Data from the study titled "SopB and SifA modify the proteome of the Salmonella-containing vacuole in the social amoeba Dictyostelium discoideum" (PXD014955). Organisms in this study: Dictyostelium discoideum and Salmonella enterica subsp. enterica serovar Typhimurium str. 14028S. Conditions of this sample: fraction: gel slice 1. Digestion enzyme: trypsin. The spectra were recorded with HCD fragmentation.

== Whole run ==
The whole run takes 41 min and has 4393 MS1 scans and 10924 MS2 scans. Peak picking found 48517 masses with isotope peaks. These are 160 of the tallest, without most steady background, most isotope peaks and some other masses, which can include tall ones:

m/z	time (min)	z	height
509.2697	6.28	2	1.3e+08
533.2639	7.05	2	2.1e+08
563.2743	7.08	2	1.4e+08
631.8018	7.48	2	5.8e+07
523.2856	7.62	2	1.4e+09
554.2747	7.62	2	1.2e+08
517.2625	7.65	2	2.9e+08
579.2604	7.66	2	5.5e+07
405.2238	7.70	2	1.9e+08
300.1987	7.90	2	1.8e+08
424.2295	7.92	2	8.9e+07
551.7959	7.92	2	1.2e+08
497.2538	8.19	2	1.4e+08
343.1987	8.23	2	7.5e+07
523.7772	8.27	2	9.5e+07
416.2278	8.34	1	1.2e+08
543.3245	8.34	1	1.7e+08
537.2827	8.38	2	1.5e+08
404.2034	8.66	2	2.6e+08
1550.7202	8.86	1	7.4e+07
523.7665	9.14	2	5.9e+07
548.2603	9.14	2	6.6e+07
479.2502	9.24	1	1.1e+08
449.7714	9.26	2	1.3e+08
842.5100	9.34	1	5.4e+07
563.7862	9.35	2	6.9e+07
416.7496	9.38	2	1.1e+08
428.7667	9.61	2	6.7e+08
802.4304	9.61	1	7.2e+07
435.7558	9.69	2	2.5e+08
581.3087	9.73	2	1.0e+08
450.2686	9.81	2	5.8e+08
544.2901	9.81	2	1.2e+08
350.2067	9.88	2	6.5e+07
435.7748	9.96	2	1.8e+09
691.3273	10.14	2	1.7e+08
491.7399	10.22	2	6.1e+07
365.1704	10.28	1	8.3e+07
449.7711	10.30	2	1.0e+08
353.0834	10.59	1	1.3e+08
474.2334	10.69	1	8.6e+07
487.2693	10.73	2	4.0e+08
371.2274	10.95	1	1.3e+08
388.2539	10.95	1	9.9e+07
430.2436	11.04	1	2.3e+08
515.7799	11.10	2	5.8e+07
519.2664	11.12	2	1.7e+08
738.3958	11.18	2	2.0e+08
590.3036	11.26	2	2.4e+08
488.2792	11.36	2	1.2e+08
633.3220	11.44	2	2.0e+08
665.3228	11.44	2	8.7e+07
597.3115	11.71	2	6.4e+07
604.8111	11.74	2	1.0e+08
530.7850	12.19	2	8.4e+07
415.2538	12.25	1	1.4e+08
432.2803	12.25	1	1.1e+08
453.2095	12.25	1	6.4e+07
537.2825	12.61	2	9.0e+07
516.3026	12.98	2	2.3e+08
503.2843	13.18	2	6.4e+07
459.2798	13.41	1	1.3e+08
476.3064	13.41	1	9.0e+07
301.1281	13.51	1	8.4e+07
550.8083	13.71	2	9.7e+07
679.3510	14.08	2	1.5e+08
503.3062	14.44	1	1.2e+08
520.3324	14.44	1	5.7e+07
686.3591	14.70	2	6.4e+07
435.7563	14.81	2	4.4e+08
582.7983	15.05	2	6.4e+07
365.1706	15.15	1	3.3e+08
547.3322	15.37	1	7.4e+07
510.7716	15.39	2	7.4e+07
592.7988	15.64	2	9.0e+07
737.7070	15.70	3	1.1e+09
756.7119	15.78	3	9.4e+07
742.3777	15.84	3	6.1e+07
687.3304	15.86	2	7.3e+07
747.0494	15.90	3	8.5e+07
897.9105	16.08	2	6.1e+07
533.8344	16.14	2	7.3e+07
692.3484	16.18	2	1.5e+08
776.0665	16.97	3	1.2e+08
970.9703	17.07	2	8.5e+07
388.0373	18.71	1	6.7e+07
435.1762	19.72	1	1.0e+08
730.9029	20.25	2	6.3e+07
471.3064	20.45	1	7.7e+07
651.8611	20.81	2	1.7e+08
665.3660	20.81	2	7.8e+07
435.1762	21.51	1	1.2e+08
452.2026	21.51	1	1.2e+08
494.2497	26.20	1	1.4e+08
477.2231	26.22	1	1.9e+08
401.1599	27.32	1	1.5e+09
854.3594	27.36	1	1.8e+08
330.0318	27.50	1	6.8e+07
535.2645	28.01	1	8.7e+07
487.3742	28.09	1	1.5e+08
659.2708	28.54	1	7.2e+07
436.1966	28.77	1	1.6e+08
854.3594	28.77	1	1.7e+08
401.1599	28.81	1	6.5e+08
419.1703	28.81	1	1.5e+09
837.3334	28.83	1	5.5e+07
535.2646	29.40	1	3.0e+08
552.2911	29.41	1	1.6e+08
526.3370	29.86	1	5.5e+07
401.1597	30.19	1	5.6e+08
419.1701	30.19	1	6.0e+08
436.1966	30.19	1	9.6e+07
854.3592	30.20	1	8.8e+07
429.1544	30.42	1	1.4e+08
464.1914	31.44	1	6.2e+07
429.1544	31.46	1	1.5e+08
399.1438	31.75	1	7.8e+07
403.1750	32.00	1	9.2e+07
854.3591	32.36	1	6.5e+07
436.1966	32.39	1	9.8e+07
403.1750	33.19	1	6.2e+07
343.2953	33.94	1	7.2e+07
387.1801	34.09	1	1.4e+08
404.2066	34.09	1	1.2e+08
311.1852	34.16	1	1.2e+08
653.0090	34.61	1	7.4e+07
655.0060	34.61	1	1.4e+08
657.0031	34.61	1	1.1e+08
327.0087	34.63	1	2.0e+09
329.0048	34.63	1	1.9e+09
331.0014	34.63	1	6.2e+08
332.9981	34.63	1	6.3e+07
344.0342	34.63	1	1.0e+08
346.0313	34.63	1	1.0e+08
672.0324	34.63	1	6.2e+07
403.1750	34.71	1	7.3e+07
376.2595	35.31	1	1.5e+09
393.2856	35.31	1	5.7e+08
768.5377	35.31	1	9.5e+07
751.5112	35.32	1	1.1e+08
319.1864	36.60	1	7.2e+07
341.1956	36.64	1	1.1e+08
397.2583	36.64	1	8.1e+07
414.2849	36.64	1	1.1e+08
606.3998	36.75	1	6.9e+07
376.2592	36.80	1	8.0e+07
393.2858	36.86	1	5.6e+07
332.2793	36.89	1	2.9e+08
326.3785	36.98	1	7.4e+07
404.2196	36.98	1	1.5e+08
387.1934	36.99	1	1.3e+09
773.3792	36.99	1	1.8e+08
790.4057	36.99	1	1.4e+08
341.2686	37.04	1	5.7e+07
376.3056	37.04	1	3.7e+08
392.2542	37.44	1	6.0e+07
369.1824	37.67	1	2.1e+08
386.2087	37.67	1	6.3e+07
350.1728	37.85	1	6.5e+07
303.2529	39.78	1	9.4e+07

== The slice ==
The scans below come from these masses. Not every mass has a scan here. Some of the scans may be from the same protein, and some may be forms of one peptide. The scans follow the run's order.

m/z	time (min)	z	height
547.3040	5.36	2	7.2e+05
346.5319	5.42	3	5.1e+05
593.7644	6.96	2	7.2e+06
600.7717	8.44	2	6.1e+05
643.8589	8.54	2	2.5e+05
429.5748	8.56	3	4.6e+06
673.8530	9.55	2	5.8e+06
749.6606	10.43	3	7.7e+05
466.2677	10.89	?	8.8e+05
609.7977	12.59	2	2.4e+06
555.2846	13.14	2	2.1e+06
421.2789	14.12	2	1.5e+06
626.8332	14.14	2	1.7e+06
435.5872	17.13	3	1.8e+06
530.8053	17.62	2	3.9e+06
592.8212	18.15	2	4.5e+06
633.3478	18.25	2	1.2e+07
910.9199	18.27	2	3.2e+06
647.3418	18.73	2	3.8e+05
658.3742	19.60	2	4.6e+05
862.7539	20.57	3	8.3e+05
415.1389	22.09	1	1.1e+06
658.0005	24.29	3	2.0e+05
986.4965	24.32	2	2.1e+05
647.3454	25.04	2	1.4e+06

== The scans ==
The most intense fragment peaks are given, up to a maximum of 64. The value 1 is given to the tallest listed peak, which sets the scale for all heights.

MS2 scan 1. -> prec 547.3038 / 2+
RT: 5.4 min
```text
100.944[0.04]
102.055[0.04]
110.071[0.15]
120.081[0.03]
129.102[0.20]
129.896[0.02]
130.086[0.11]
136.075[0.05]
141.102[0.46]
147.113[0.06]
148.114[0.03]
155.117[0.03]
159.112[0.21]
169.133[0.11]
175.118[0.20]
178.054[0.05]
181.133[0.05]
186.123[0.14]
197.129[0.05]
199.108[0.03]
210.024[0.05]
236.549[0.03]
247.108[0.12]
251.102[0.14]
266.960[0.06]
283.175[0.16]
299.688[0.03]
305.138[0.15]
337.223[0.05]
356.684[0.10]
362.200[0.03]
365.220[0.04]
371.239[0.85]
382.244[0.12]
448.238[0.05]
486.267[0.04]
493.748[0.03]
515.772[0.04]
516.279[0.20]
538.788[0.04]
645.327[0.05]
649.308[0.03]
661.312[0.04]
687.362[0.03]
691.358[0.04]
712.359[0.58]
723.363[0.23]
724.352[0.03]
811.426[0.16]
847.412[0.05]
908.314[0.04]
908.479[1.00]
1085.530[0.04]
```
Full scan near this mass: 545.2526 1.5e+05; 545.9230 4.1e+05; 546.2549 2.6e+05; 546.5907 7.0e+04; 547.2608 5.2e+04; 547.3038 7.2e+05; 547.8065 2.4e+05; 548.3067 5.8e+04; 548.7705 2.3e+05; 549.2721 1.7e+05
Top hit: K[Carbamidomethyl]PVPEDPVR - 0.50; or [Carbamidomethyl]-KPVPEDPVR - 0.40
The fragments leave the site open.
Source protein: Putative phagocytic receptor 1a (phg1a, Q55FP0)
Marked peaks under the best match:
| m/z | ion |
|---|---|
| 102.055 | immonium E |
| 169.133 | int. PV-28 |
| 175.118 | y1 |
| 197.129 | int. PV |
| 283.175 | b2 |
| 356.684 | y6^2 |
| 365.220 | b3-17 |
| 371.239 | y3 |
| 382.244 | b3 |
| 486.267 | y4 |
| 538.788 | p-17^2 |
| 712.359 | y6 |
| 723.363 | b6 |
| 811.426 | y7 |
| 908.479 | y8 |

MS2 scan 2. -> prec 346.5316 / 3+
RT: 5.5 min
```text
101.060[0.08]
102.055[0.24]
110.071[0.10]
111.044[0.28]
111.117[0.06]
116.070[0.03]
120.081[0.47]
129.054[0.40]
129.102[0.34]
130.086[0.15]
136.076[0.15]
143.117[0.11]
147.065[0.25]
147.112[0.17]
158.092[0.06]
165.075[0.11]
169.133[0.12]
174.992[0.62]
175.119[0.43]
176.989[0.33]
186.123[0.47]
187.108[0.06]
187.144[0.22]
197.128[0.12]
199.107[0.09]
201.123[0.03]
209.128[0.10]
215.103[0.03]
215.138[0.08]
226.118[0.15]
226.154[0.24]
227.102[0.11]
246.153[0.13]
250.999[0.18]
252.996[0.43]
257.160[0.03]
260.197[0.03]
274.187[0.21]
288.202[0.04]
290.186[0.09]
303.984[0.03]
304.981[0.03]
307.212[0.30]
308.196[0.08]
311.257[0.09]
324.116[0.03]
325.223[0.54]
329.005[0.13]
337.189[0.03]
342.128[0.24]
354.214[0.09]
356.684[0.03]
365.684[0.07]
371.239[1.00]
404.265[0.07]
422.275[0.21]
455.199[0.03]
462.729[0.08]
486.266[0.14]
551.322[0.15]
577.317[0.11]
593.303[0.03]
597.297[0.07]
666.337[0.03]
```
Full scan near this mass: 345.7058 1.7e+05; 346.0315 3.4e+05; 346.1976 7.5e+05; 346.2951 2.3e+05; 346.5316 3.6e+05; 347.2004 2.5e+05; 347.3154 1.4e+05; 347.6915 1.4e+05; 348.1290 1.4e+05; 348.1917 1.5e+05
Top hit: KPVPEDPVR selected as M+1 - 0.99
Source protein: Putative phagocytic receptor 1a (phg1a, Q55FP0)
Marked peaks:
| m/z | ion |
|---|---|
| 102.055 | immonium E |
| 158.092 | y1-17 |
| 175.119 | y1 |
| 186.123 | y3^2 |
| 209.128 | b2-17 |
| 226.154 | b2 |
| 257.160 | y2-17 |
| 274.187 | y2 |
| 307.212 | b3-18 |
| 308.196 | b3-17 |
| 324.116 | int. PED-18 |
| 325.223 | b3 |
| 342.128 | int. PED |
| 354.214 | y3-17 |
| 356.684 | y6^2 |
| 371.239 | y3 |
| 404.265 | b4-18 |
| 422.275 | b4 |
| 486.266 | y4 |
| 551.322 | b5 |
| 597.297 | y5-18 |
| 666.337 | b6 |

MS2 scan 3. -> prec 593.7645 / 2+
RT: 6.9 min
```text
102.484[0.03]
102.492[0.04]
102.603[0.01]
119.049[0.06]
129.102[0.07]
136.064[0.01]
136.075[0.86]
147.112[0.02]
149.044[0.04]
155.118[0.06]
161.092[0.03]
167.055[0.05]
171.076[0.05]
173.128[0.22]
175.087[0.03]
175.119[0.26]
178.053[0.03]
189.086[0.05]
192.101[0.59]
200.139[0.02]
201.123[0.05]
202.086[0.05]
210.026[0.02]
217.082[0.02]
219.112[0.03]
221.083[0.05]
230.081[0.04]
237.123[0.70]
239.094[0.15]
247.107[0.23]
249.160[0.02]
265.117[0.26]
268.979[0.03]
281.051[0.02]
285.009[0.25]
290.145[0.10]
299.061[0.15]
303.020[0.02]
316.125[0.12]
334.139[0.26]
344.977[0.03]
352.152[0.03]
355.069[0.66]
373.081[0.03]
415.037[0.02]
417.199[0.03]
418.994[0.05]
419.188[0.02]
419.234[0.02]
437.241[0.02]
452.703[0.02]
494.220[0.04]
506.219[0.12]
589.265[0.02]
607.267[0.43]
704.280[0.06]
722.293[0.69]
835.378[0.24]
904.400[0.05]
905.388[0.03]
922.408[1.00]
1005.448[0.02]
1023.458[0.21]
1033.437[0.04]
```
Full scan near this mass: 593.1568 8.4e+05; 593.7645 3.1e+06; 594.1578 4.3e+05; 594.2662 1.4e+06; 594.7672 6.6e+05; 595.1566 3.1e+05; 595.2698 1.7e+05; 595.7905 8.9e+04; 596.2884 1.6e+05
Top hit: YTSIDTSEDR - 0.99
Source protein: Putative phagocytic receptor 1a (phg1a, Q55FP0)
Marked peaks:
| m/z | ion |
|---|---|
| 136.075 | immonium Y |
| 161.092 | int. TS-28 |
| 171.076 | int. TS-18 |
| 173.128 | int. SI-28 |
| 175.119 | y1 |
| 189.086 | int. TS |
| 201.123 | int. SI |
| 217.082 | int. DT |
| 237.123 | a2 |
| 247.107 | b2-18 |
| 265.117 | b2 |
| 290.145 | y2 |
| 334.139 | b3-18 |
| 352.152 | b3 |
| 417.199 | int. TSID |
| 419.188 | y3 |
| 452.703 | y8-18^2 |
| 506.219 | y4 |
| 607.267 | y5 |
| 704.280 | y6-18 |
| 722.293 | y6 |
| 835.378 | y7 |
| 904.400 | y8-18 |
| 905.388 | y8-17 |
| 922.408 | y8 |
| 1005.448 | y9-18 |
| 1023.458 | y9 |

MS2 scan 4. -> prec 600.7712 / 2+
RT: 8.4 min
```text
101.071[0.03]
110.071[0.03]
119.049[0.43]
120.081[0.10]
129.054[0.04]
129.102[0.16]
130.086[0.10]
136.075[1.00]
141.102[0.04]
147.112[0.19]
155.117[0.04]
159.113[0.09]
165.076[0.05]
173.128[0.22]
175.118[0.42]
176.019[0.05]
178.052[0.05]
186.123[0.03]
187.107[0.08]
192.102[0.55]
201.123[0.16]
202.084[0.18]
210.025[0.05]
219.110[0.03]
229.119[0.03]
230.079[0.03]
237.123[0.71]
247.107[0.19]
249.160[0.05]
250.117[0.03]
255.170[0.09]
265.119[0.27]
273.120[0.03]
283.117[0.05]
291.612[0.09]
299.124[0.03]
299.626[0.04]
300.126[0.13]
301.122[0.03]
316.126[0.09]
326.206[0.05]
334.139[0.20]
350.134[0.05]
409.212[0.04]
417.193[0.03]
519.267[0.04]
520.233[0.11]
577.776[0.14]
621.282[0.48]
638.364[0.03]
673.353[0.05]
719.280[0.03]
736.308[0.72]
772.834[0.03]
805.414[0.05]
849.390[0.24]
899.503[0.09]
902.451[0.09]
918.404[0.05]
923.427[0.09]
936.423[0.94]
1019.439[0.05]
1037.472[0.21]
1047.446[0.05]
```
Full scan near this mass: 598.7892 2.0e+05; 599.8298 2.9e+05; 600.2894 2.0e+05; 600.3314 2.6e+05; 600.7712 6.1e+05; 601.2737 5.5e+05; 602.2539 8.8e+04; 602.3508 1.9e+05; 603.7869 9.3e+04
Compared with scan 3, the neutral mass is about 14.01 Da heavier. The peaks in common include that scan's b2 and y1. Shifted by that mass: scan 3's y4 to 520.233, y5 to 621.282, y6 to 736.308, y7 to 849.390, y8 to 936.423.
Top hit: YTSIDTSE[Methyl]DR - 0.85
Source protein: Putative phagocytic receptor 1a (phg1a, Q55FP0)
Marked peaks:
| m/z | ion |
|---|---|
| 136.075 | immonium Y |
| 173.128 | int. SI-28 |
| 175.118 | y1 |
| 201.123 | int. SI |
| 229.119 | int. ID |
| 237.123 | a2 |
| 247.107 | b2-18 |
| 265.119 | b2 |
| 273.120 | y2-17 |
| 334.139 | b3-18 |
| 520.233 | y4 |
| 621.282 | y5 |
| 719.280 | y6-17 |
| 736.308 | y6 |
| 849.390 | y7 |
| 936.423 | y8 |
| 1037.472 | y9 |

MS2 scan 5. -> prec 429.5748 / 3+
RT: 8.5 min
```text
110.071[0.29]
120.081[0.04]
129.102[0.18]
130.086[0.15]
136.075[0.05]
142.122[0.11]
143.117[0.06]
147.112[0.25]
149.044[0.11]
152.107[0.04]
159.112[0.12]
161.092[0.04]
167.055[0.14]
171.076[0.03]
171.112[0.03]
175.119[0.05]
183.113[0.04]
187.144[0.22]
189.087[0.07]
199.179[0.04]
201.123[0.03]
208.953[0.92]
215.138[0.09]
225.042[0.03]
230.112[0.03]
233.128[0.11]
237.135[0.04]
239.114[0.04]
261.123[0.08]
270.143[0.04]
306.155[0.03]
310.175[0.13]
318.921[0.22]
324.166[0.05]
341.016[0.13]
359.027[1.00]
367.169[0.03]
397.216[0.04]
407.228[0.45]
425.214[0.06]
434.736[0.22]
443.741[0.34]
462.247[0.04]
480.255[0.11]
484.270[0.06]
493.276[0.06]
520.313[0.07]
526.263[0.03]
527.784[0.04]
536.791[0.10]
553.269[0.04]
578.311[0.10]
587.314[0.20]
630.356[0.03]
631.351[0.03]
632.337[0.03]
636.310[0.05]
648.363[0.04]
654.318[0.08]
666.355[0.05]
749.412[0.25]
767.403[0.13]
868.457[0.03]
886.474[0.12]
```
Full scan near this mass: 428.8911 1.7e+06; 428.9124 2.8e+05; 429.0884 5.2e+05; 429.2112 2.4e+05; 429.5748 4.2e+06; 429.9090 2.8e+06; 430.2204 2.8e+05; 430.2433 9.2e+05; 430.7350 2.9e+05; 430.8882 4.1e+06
Top hit: ITSVHTQIPYK - 0.99
Source protein: Putative phagocytic receptor 1a (phg1a, Q55FP0)
Marked peaks:
| m/z | ion |
|---|---|
| 110.071 | immonium H |
| 129.102 | y1-18 |
| 130.086 | y1-17 |
| 136.075 | immonium Y |
| 147.112 | y1 |
| 161.092 | int. TS-28 |
| 171.076 | int. TS-18 |
| 187.144 | a2 |
| 189.087 | int. TS |
| 215.138 | b2 |
| 230.112 | int. TQ |
| 233.128 | int. PY-28 |
| 237.135 | int. VH |
| 239.114 | int. HT |
| 261.123 | int. PY |
| 306.155 | int. SVH-18 |
| 310.175 | y2 |
| 324.166 | int. SVH |
| 367.169 | int. HTQ |
| 407.228 | y3 |
| 425.214 | int. TSVH |
| 434.736 | y7-18^2 |
| 443.741 | y7^2 |
| 480.255 | int. HTQI |
| 484.270 | y8-18^2 |
| 493.276 | y8^2 |
| 520.313 | y4 |
| 527.784 | y9-18^2 |
| 536.791 | y9^2 |
| 578.311 | y10-18^2 |
| 587.314 | y10^2 |
| 749.412 | y6 |
| 767.403 | b7 |
| 868.457 | y7-18 |
| 886.474 | y7 |

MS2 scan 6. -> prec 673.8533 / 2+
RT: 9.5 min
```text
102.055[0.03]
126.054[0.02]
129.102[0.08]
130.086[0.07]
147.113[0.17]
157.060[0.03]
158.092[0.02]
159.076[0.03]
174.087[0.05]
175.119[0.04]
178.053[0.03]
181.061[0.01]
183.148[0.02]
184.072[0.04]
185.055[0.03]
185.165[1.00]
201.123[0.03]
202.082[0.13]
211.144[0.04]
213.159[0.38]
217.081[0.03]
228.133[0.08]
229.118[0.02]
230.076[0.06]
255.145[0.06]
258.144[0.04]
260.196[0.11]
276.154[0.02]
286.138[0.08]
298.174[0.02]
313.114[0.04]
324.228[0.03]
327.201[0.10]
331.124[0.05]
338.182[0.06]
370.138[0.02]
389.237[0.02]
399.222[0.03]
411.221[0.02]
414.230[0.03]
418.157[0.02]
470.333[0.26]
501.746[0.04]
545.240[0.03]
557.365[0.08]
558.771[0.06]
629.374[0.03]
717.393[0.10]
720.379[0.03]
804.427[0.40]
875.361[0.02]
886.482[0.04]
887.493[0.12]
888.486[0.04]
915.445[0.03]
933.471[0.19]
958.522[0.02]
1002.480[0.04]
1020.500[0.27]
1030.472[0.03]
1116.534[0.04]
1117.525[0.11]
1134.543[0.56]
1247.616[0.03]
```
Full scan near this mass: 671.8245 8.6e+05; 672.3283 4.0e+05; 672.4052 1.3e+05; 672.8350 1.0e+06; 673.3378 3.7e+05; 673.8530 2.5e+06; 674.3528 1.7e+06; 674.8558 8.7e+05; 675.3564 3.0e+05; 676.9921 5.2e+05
Top hit: VINSESC[Carbamidomethyl]SPIIK - 0.99
Source protein: Putative phagocytic receptor 1a (phg1a, Q55FP0)
Marked peaks:
| m/z | ion |
|---|---|
| 102.055 | immonium E |
| 129.102 | y1-18 |
| 130.086 | y1-17 |
| 147.113 | y1 |
| 174.087 | int. NS-28 |
| 183.148 | int. PI-28 |
| 184.072 | int. NS-18 |
| 185.165 | a2 |
| 202.082 | int. NS |
| 211.144 | int. PI |
| 213.159 | b2 |
| 217.081 | int. SE |
| 228.133 | int. IN |
| 260.196 | y2 |
| 298.174 | int. SPI |
| 313.114 | int. NSE-18 |
| 324.228 | int. PII |
| 327.201 | b3 |
| 331.124 | int. NSE |
| 414.230 | b4 |
| 418.157 | int. NSES |
| 470.333 | y4 |
| 501.746 | y9-18^2 |
| 557.365 | y5 |
| 558.771 | y10-18^2 |
| 717.393 | y6 |
| 804.427 | y7 |
| 933.471 | y8 |
| 1020.500 | y9 |
| 1116.534 | y10-18 |
| 1117.525 | y10-17 |
| 1134.543 | y10 |
| 1247.616 | y11 |

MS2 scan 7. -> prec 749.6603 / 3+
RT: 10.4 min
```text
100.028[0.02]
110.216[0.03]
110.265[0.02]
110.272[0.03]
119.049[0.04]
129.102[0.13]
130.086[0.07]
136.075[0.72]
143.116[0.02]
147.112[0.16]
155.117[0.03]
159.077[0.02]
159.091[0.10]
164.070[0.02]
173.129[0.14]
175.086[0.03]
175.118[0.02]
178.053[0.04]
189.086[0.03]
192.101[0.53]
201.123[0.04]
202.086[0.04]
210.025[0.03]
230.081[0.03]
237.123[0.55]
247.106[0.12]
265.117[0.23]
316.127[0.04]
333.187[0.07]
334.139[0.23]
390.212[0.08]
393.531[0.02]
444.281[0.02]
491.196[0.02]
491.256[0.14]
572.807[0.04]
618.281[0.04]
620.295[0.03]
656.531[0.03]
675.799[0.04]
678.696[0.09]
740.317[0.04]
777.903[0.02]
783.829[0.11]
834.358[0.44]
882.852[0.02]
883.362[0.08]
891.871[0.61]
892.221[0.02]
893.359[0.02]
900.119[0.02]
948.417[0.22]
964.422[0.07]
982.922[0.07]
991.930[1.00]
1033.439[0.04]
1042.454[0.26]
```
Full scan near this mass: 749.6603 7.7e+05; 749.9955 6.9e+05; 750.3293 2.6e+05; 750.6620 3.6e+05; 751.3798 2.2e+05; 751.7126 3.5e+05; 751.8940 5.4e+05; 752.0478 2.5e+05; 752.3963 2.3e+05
Top hit: YTSIDTSEDRDSQEETGWK - 0.99
Source protein: Putative phagocytic receptor 1a (phg1a, Q55FP0)
Marked peaks:
| m/z | ion |
|---|---|
| 129.102 | y1-18 |
| 130.086 | y1-17 |
| 136.075 | immonium Y |
| 147.112 | y1 |
| 159.077 | int. TG |
| 159.091 | immonium W |
| 173.129 | int. SI-28 |
| 189.086 | int. TS |
| 201.123 | int. SI |
| 237.123 | a2 |
| 247.106 | b2-18 |
| 265.117 | b2 |
| 333.187 | y2 |
| 334.139 | b3-18 |
| 390.212 | y3 |
| 491.256 | y4 |
| 618.281 | y10^2 |
| 620.295 | y5 |
| 675.799 | y11^2 |
| 740.317 | y12^2 |
| 783.829 | y13^2 |
| 834.358 | y14^2 |
| 882.852 | y15-18^2 |
| 883.362 | y15-17^2 |
| 891.871 | y15^2 |
| 948.417 | y16^2 |
| 964.422 | y8 |
| 982.922 | y17-18^2 |
| 991.930 | y17^2 |
| 1033.439 | y18-18^2 |
| 1042.454 | y18^2 |

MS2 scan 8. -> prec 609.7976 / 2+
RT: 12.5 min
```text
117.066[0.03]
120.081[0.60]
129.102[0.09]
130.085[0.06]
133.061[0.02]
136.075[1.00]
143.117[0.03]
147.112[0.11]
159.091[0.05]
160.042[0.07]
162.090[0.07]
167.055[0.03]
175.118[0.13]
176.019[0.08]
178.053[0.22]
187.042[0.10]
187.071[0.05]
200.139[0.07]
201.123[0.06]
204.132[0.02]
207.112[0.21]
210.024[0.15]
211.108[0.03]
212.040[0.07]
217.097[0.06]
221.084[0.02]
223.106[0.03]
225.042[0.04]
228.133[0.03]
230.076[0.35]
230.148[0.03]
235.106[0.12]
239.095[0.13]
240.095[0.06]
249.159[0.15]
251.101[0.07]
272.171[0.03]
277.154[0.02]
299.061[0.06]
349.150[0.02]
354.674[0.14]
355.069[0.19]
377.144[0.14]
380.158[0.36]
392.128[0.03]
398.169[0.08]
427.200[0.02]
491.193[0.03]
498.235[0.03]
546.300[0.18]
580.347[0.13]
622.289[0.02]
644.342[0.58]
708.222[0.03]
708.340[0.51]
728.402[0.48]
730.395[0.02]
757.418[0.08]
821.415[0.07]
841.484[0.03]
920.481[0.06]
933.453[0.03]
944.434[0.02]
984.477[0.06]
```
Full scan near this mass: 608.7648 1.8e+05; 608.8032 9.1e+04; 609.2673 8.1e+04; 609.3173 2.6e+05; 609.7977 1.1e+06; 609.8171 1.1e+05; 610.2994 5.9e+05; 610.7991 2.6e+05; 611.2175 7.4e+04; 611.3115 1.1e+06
Top hit: FSYLPM[Oxidation]M[Oxidation]VAK - 0.60
Source protein: Protein erg2 homolog (erg2, Q55BU8), if the peptide is right
Marked peaks:
| m/z | ion |
|---|---|
| 120.081 | immonium F |
| 129.102 | y1-18 |
| 130.085 | y1-17 |
| 136.075 | immonium Y |
| 147.112 | y1 |
| 200.139 | y2-18 |
| 201.123 | y2-17 |
| 207.112 | a2 |
| 217.097 | b2-18 |
| 223.106 | int. SY-28 |
| 235.106 | b2 |
| 249.159 | int. YL-28 |
| 251.101 | int. SY |
| 277.154 | int. YL |
| 354.674 | y6^2 |
| 380.158 | b3-18 |
| 392.128 | int. PM[Oxidation]M[Oxidation] |
| 398.169 | b3 |
| 491.193 | int. PM[Oxidation]M[Oxidation]V |
| 644.342 | y6-64 |
| 708.340 | y6 |
| 757.418 | y7-64 |
| 821.415 | y7 |
| 920.481 | y8-64 |
| 984.477 | y8 |

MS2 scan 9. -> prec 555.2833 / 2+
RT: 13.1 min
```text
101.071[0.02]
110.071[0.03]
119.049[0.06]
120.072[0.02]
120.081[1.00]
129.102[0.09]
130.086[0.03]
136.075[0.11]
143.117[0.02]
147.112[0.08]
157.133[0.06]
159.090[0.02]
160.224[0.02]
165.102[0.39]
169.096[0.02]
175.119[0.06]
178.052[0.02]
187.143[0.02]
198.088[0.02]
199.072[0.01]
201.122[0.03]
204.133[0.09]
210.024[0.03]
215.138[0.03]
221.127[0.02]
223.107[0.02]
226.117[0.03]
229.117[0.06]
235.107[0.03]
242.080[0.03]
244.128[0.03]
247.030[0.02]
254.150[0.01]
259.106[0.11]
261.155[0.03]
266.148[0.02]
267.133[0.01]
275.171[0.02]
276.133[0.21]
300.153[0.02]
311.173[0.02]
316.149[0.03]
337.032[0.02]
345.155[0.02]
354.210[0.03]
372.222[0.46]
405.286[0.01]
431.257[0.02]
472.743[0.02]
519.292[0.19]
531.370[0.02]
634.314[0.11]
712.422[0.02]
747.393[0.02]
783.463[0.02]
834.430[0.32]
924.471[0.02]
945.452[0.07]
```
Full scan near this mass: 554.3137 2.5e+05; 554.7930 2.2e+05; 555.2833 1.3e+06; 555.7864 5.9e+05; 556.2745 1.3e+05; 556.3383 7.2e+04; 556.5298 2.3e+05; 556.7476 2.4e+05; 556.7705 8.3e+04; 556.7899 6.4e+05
Top hit: FQSIDFPAGK - 0.99
Source protein: Protein erg2 homolog (erg2, Q55BU8)
Marked peaks:
| m/z | ion |
|---|---|
| 101.071 | immonium Q |
| 120.081 | immonium F |
| 129.102 | y1-18 |
| 130.086 | y1-17 |
| 147.112 | y1 |
| 169.096 | int. PA |
| 201.122 | int. SI |
| 204.133 | y2 |
| 226.117 | int. PAG |
| 229.117 | int. ID |
| 259.106 | b2-17 |
| 275.171 | y3 |
| 276.133 | b2 |
| 316.149 | int. SID |
| 345.155 | b3-18 |
| 354.210 | y4-18 |
| 372.222 | y4 |
| 472.743 | y9-18^2 |
| 519.292 | y5 |
| 634.314 | y6 |
| 747.393 | y7 |
| 834.430 | y8 |
| 945.452 | b9-18 |

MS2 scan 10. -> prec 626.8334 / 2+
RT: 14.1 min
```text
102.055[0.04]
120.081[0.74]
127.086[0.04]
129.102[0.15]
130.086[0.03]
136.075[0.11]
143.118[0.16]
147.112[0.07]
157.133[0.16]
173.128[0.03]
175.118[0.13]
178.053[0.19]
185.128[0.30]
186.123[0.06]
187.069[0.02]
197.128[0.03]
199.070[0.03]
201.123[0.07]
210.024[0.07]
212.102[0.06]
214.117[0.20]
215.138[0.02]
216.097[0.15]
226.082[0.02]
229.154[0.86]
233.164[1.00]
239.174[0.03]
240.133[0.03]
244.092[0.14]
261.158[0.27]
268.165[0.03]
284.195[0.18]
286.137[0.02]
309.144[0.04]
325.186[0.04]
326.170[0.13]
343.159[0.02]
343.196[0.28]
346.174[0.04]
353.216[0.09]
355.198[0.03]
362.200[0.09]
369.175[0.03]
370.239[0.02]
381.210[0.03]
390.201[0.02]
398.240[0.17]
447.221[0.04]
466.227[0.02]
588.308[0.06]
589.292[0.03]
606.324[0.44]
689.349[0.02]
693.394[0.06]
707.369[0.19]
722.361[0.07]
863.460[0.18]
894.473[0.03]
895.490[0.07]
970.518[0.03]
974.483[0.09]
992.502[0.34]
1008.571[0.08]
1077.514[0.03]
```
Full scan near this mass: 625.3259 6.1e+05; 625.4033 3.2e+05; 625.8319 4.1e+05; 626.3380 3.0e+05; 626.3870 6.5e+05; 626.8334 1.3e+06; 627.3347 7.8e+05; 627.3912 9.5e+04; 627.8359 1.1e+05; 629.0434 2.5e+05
Top hit: FIEGVTPFTNK - 0.99
Source protein: Elongation of fatty acids protein (DDB_G0277569, Q7KWQ5)
Marked peaks:
| m/z | ion |
|---|---|
| 102.055 | immonium E |
| 120.081 | immonium F |
| 129.102 | y1-18 |
| 130.086 | y1-17 |
| 147.112 | y1 |
| 173.128 | int. VT-28 |
| 187.069 | int. EG |
| 201.123 | int. VT |
| 216.097 | int. TN |
| 233.164 | a2 |
| 261.158 | b2 |
| 286.137 | int. EGV |
| 346.174 | int. TPF |
| 355.198 | int. GVTP |
| 362.200 | y3 |
| 390.201 | b3 |
| 447.221 | b4 |
| 588.308 | y5-18 |
| 589.292 | y5-17 |
| 606.324 | y5 |
| 707.369 | y6 |
| 863.460 | y8 |
| 992.502 | b9 |

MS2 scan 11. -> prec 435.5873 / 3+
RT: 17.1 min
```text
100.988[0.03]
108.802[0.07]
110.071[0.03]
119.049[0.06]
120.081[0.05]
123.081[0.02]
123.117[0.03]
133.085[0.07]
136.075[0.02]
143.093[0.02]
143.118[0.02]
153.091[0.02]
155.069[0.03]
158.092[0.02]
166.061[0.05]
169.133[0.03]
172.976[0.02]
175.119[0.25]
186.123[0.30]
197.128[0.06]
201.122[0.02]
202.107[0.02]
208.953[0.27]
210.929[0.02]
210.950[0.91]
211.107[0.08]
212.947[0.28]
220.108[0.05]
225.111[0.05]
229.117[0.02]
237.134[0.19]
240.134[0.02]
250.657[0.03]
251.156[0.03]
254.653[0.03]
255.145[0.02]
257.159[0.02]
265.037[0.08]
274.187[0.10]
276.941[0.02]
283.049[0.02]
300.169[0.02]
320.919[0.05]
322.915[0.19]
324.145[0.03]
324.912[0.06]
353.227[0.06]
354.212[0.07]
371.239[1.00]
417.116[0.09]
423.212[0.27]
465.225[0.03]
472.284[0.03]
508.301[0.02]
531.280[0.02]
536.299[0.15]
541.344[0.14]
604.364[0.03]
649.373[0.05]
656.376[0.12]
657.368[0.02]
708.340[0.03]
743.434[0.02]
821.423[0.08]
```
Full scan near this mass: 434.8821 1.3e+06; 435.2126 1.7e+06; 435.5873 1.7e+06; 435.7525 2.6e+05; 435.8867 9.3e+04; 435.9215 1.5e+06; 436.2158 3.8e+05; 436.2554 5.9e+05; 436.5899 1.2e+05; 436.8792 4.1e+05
Top hit: VHWLLDGLPVR - 0.99
Source protein: Putative phagocytic receptor 1a (phg1a, Q55FP0)
Marked peaks:
| m/z | ion |
|---|---|
| 110.071 | immonium H |
| 158.092 | y1-17 |
| 169.133 | int. PV-28 |
| 175.119 | y1 |
| 186.123 | y3^2 |
| 197.128 | int. PV |
| 201.122 | int. LD-28 |
| 229.117 | int. LD |
| 237.134 | b2 |
| 257.159 | y2-17 |
| 274.187 | y2 |
| 300.169 | int. WL |
| 324.145 | int. HW |
| 353.227 | y3-18 |
| 354.212 | y3-17 |
| 371.239 | y3 |
| 423.212 | b3 |
| 508.301 | a4 |
| 536.299 | b4 |
| 541.344 | y5 |
| 649.373 | b5 |
| 656.376 | y6 |
| 821.423 | b7 |

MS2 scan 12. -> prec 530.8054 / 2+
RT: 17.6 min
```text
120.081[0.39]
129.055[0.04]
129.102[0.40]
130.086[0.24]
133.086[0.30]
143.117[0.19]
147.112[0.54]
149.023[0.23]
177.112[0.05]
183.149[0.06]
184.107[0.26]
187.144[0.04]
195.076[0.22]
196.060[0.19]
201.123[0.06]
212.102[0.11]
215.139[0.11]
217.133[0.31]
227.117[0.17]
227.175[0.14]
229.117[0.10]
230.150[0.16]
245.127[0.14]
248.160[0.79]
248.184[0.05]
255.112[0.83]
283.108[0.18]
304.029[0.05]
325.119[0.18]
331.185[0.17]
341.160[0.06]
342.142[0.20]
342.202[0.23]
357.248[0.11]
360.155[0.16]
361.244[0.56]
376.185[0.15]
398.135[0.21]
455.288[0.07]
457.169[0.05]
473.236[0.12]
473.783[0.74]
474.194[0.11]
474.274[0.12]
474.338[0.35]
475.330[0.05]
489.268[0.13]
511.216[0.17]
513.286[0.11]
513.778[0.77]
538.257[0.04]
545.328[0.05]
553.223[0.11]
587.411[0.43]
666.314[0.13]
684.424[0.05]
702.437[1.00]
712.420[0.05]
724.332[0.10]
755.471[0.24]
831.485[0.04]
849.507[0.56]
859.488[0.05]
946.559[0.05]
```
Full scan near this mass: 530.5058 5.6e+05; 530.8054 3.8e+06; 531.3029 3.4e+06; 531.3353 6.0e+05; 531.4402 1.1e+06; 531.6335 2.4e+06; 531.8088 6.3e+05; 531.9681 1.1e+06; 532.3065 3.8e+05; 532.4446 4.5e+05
Top hit: NPFDIILTK - 0.99
Source protein: Probable lysosomal cobalamin transporter (lmbrd1, Q54KD1)
Marked peaks:
| m/z | ion |
|---|---|
| 120.081 | immonium F |
| 129.102 | y1-18 |
| 130.086 | y1-17 |
| 147.112 | y1 |
| 184.107 | a2 |
| 187.144 | int. LT-28 |
| 195.076 | b2-17 |
| 201.123 | int. DI-28 |
| 212.102 | b2 |
| 215.139 | int. LT |
| 217.133 | int. PF-28 |
| 227.175 | int. II |
| 229.117 | int. DI |
| 230.150 | y2-18 |
| 245.127 | int. PF |
| 248.160 | y2 |
| 341.160 | b3-18 |
| 342.142 | b3-17 |
| 342.202 | int. DII |
| 360.155 | int. PFD |
| 361.244 | y3 |
| 376.185 | int. FDI |
| 455.288 | int. DIIL |
| 457.169 | b4-17 |
| 473.236 | int. PFDI |
| 473.783 | y8^2 |
| 474.194 | b4 |
| 489.268 | int. FDII |
| 587.411 | y5 |
| 684.424 | y6-18 |
| 702.437 | y6 |
| 849.507 | y7 |
| 946.559 | y8 |

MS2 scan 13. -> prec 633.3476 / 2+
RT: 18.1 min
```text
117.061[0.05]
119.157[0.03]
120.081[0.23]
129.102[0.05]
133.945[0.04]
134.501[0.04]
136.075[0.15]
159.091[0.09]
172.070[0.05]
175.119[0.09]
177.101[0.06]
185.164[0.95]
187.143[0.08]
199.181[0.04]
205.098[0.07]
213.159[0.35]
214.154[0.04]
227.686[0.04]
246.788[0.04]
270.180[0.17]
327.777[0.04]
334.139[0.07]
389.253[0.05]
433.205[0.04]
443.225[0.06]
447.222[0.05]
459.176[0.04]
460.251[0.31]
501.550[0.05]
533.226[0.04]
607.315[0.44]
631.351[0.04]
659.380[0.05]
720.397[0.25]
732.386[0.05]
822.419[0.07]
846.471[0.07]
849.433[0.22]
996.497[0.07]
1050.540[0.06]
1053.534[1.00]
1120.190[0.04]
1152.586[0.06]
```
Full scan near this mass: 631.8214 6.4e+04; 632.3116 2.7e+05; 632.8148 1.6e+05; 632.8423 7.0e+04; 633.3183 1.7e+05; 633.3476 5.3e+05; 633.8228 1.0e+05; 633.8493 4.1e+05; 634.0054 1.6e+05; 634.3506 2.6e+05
Top hit: IVGFEIFPTSR - 0.99
Source protein: Putative phagocytic receptor 1a (phg1a, Q55FP0)
Marked peaks:
| m/z | ion |
|---|---|
| 120.081 | immonium F |
| 175.119 | y1 |
| 177.101 | int. GF-28 |
| 185.164 | a2 |
| 205.098 | int. GF |
| 213.159 | b2 |
| 270.180 | b3 |
| 334.139 | int. GFE |
| 433.205 | int. VGFE |
| 443.225 | y4-17 |
| 447.222 | int. GFEI |
| 460.251 | y4 |
| 607.315 | y5 |
| 659.380 | b6 |
| 720.397 | y6 |
| 849.433 | y7 |
| 996.497 | y8 |
| 1053.534 | y9 |
| 1152.586 | y10 |

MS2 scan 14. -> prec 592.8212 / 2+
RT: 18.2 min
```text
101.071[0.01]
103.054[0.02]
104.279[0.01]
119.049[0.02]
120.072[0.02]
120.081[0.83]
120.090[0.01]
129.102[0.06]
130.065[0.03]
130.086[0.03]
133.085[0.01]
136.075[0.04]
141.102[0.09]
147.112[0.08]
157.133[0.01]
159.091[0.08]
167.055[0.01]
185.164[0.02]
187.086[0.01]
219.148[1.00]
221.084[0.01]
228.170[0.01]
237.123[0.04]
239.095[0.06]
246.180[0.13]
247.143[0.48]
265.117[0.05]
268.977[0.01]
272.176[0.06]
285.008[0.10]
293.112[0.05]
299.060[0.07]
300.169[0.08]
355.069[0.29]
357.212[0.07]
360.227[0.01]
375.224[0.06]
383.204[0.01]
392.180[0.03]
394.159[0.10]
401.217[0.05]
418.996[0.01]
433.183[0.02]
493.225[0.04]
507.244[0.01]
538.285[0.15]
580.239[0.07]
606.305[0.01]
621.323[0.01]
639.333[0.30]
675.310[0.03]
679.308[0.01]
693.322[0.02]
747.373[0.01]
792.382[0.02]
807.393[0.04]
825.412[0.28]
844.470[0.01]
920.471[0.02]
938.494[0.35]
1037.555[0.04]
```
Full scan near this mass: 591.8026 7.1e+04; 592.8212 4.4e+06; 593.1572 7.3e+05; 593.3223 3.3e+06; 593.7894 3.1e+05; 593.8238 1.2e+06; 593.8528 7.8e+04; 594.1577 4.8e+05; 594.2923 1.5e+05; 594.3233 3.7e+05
Top hit: FVLWTYEVK - 0.99
Source protein: Putative phagocytic receptor 1a (phg1a, Q55FP0)
Marked peaks:
| m/z | ion |
|---|---|
| 120.081 | immonium F |
| 129.102 | y1-18 |
| 130.086 | y1-17 |
| 136.075 | immonium Y |
| 147.112 | y1 |
| 159.091 | immonium W |
| 219.148 | a2 |
| 228.170 | y2-18 |
| 237.123 | int. TY-28 |
| 246.180 | y2 |
| 247.143 | b2 |
| 265.117 | int. TY |
| 272.176 | int. LW-28 |
| 293.112 | int. YE |
| 300.169 | int. LW |
| 357.212 | y3-18 |
| 360.227 | b3 |
| 375.224 | y3 |
| 383.204 | int. LWT-18 |
| 392.180 | int. YEV |
| 394.159 | int. TYE |
| 401.217 | int. LWT |
| 493.225 | int. TYEV |
| 538.285 | y4 |
| 580.239 | int. WTYE |
| 621.323 | y5-18 |
| 639.333 | y5 |
| 807.393 | y6-18 |
| 825.412 | y6 |
| 938.494 | y7 |
| 1037.555 | y8 |

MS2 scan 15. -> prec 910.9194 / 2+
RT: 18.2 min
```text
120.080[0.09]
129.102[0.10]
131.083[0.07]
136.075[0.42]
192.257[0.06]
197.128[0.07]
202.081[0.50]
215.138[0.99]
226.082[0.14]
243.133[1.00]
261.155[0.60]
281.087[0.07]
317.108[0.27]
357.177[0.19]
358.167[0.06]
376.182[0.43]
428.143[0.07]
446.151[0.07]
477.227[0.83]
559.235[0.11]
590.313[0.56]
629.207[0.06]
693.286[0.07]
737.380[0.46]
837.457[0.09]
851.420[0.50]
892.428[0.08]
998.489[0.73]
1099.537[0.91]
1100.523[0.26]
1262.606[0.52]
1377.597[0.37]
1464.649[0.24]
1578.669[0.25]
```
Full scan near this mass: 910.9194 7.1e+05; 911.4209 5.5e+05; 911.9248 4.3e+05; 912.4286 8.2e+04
Top hit: IENSDYTFNFLTDGGK - 0.99
Source protein: Putative phagocytic receptor 1a (phg1a, Q55FP0)
Marked peaks:
| m/z | ion |
|---|---|
| 120.080 | immonium F |
| 129.102 | y1-18 |
| 136.075 | immonium Y |
| 202.081 | int. NS |
| 215.138 | a2 |
| 243.133 | b2 |
| 261.155 | y3 |
| 317.108 | int. NSD |
| 357.177 | b3 |
| 358.167 | y4-18 |
| 376.182 | y4 |
| 446.151 | int. ENSD |
| 477.227 | y5 |
| 559.235 | b5 |
| 590.313 | y6 |
| 737.380 | y7 |
| 851.420 | y8 |
| 998.489 | y9 |
| 1099.537 | y10 |
| 1262.606 | y11 |
| 1464.649 | y13 |

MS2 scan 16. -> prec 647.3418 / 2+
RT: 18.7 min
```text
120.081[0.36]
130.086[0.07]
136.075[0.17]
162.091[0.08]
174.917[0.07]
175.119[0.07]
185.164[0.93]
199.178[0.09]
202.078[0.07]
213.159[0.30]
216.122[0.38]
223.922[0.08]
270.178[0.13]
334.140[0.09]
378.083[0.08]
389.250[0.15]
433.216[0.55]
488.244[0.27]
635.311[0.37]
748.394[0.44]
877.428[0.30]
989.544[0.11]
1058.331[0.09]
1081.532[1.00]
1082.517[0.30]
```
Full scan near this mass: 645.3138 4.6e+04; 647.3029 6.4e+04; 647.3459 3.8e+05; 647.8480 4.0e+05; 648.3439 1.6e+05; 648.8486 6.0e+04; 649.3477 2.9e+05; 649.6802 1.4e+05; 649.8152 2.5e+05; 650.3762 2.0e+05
Relative to scan 13, this peptide measures about 27.99 Da heavier. The peaks in common include that scan's b2, b3 and y1. Moved by the same mass: that scan's y4 to 488.244, y5 to 635.311, y6 to 748.394, y7 to 877.428, y9 to 1081.532.
Top hit: IVGFEIFPTS[Formyl]R - 0.60; or IVGFEIFPT[Formyl]SR - 0.25
The fragments leave the site open.
Source protein: Putative phagocytic receptor 1a (phg1a, Q55FP0)
Marked peaks under the best match:
| m/z | ion |
|---|---|
| 120.081 | immonium F |
| 175.119 | y1 |
| 185.164 | a2 |
| 213.159 | b2 |
| 270.178 | b3 |
| 334.140 | int. GFE |
| 488.244 | y4 |
| 635.311 | y5 |
| 748.394 | y6 |
| 877.428 | y7 |
| 1081.532 | y9 |

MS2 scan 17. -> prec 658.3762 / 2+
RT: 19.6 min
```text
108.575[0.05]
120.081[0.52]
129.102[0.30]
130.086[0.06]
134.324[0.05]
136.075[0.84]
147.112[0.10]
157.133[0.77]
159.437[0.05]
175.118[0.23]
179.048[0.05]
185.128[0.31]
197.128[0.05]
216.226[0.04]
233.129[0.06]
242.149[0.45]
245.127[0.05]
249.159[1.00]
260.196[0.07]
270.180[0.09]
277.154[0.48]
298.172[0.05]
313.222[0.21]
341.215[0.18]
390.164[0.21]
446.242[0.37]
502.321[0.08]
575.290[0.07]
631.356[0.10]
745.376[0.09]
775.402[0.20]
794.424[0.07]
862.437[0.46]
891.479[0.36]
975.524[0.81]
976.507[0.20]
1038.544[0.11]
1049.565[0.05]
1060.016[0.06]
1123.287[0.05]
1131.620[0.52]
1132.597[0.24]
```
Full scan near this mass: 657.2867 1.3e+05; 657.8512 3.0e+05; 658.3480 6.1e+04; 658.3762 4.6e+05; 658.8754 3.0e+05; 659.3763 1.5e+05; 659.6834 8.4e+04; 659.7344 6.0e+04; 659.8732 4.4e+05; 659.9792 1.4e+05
Top hit: AIGVLSSLVWDR - 0.90
Source protein: Citrate synthase, mitochondrial (cs, Q553V1)
Marked peaks:
| m/z | ion |
|---|---|
| 157.133 | a2 |
| 175.118 | y1 |
| 185.128 | b2 |
| 242.149 | b3 |
| 270.180 | int. IGV |
| 313.222 | a4 |
| 341.215 | b4 |
| 575.290 | y4 |
| 775.402 | y6 |
| 862.437 | y7 |
| 975.524 | y8 |
| 1131.620 | y10 |

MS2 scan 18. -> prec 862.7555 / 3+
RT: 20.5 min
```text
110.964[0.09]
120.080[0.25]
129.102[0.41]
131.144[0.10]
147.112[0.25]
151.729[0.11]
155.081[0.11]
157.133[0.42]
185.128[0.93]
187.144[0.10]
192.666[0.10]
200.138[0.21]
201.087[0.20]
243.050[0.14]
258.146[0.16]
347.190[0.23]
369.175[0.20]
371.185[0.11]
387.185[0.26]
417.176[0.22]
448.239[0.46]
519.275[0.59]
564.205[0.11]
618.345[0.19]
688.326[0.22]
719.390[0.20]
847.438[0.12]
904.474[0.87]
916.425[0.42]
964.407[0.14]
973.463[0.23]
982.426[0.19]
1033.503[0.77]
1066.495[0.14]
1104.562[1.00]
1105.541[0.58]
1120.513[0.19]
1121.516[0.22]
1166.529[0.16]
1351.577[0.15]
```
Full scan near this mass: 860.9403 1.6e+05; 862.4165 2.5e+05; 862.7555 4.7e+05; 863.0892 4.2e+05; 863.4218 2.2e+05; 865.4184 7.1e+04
Top hit: LASDPGFDLGFM[Oxidation]TLAEGQTVATAEK selected as M+1 - 0.99
Source protein: Putative phagocytic receptor 1a (phg1a, Q55FP0)
Marked peaks:
| m/z | ion |
|---|---|
| 120.080 | immonium F |
| 129.102 | y1-18 |
| 147.112 | y1 |
| 155.081 | int. PG |
| 157.133 | a2 |
| 185.128 | b2 |
| 201.087 | int. AE |
| 258.146 | y2-18 |
| 347.190 | y3 |
| 369.175 | b4-18 |
| 387.185 | b4 |
| 417.176 | int. DPGF |
| 448.239 | y4 |
| 519.275 | y5 |
| 618.345 | y6 |
| 688.326 | b7 |
| 719.390 | y7 |
| 847.438 | y8 |
| 904.474 | y9 |
| 916.425 | b9 |
| 973.463 | b10 |
| 1033.503 | y10 |
| 1104.562 | y11 |
| 1120.513 | b11 |
| 1121.516 | b11 M+1 |

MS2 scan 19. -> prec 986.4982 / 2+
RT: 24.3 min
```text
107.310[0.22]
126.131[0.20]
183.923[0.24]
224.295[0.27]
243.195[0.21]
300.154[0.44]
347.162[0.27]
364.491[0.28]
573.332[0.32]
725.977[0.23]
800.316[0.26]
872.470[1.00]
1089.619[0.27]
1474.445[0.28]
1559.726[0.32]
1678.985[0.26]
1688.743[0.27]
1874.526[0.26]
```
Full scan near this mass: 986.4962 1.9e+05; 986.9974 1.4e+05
Top hit: EGIIDDTENLGEILLGDR - 0.90
Source protein: Putative phagocytic receptor 1a (phg1a, Q55FP0)
Marked peaks:
| m/z | ion |
|---|---|
| 300.154 | b3 |
| 347.162 | y3 |
| 573.332 | y5 |
| 872.470 | y8 |
| 1559.726 | y14 |

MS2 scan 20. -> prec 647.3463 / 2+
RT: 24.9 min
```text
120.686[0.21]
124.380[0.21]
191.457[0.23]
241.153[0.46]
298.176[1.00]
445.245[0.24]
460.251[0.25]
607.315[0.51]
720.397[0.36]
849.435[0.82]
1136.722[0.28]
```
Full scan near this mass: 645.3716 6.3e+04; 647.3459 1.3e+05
Relative to scan 13, this peptide measures about 28.00 Da heavier. Shared peaks include that scan's y4, y5, y6 and y7. Shifted by that mass: that scan's b2 to 241.153, b3 to 298.176.
Top hit: [Formyl]-IVGFEIFPTSR - 0.90
Source protein: Putative phagocytic receptor 1a (phg1a, Q55FP0)
Marked peaks:
| m/z | ion |
|---|---|
| 241.153 | b2 |
| 298.176 | b3 |
| 445.245 | b4 |
| 460.251 | y4 |
| 607.315 | y5 |
| 720.397 | y6 |
| 849.435 | y7 |

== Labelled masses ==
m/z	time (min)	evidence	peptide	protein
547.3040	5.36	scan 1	K[Carbamidomethyl]PVPEDPVR (site uncertain)	phg1a
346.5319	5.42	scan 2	KPVPEDPVR selected as M+1	phg1a
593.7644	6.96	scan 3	YTSIDTSEDR	phg1a
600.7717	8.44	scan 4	YTSIDTSE[Methyl]DR	phg1a
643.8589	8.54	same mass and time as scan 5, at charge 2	ITSVHTQIPYK	phg1a
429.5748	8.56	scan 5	ITSVHTQIPYK	phg1a
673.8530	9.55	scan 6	VINSESC[Carbamidomethyl]SPIIK	phg1a
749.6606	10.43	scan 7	YTSIDTSEDRDSQEETGWK	phg1a
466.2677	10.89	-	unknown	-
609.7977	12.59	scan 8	FSYLPM[Oxidation]M[Oxidation]VAK (uncertain)	erg2, if the peptide is right
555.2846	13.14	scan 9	FQSIDFPAGK	erg2
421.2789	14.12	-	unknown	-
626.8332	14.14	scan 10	FIEGVTPFTNK	Elongation of fatty acids protein (Q7KWQ5)
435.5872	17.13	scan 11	VHWLLDGLPVR	phg1a
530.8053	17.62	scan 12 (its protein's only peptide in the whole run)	NPFDIILTK	lmbrd1 (rests on one peptide)
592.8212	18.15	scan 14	FVLWTYEVK	phg1a
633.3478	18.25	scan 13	IVGFEIFPTSR	phg1a
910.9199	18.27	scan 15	IENSDYTFNFLTDGGK	phg1a
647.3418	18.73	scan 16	IVGFEIFPTS[Formyl]R (site uncertain)	phg1a
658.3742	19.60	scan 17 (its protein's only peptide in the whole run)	AIGVLSSLVWDR	cs (rests on one peptide)
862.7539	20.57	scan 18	LASDPGFDLGFM[Oxidation]TLAEGQTVATAEK selected as M+1	phg1a
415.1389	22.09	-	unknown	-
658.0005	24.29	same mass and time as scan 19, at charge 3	EGIIDDTENLGEILLGDR	phg1a
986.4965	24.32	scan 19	EGIIDDTENLGEILLGDR	phg1a
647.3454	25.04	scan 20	[Formyl]-IVGFEIFPTSR	phg1a

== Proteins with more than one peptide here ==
- Scans 1, 2, 3, 4, 5, 6, 7, 11, 13, 14, 15, 16, 18, 19 and 20: 11 peptides of Putative phagocytic receptor 1a (phg1a, Q55FP0). These scans cover residues 48-58, 70-103, 106-117, 134-144, 149-173, 196-206, 245-253, 310-328 and 474-482 of its 641 residues.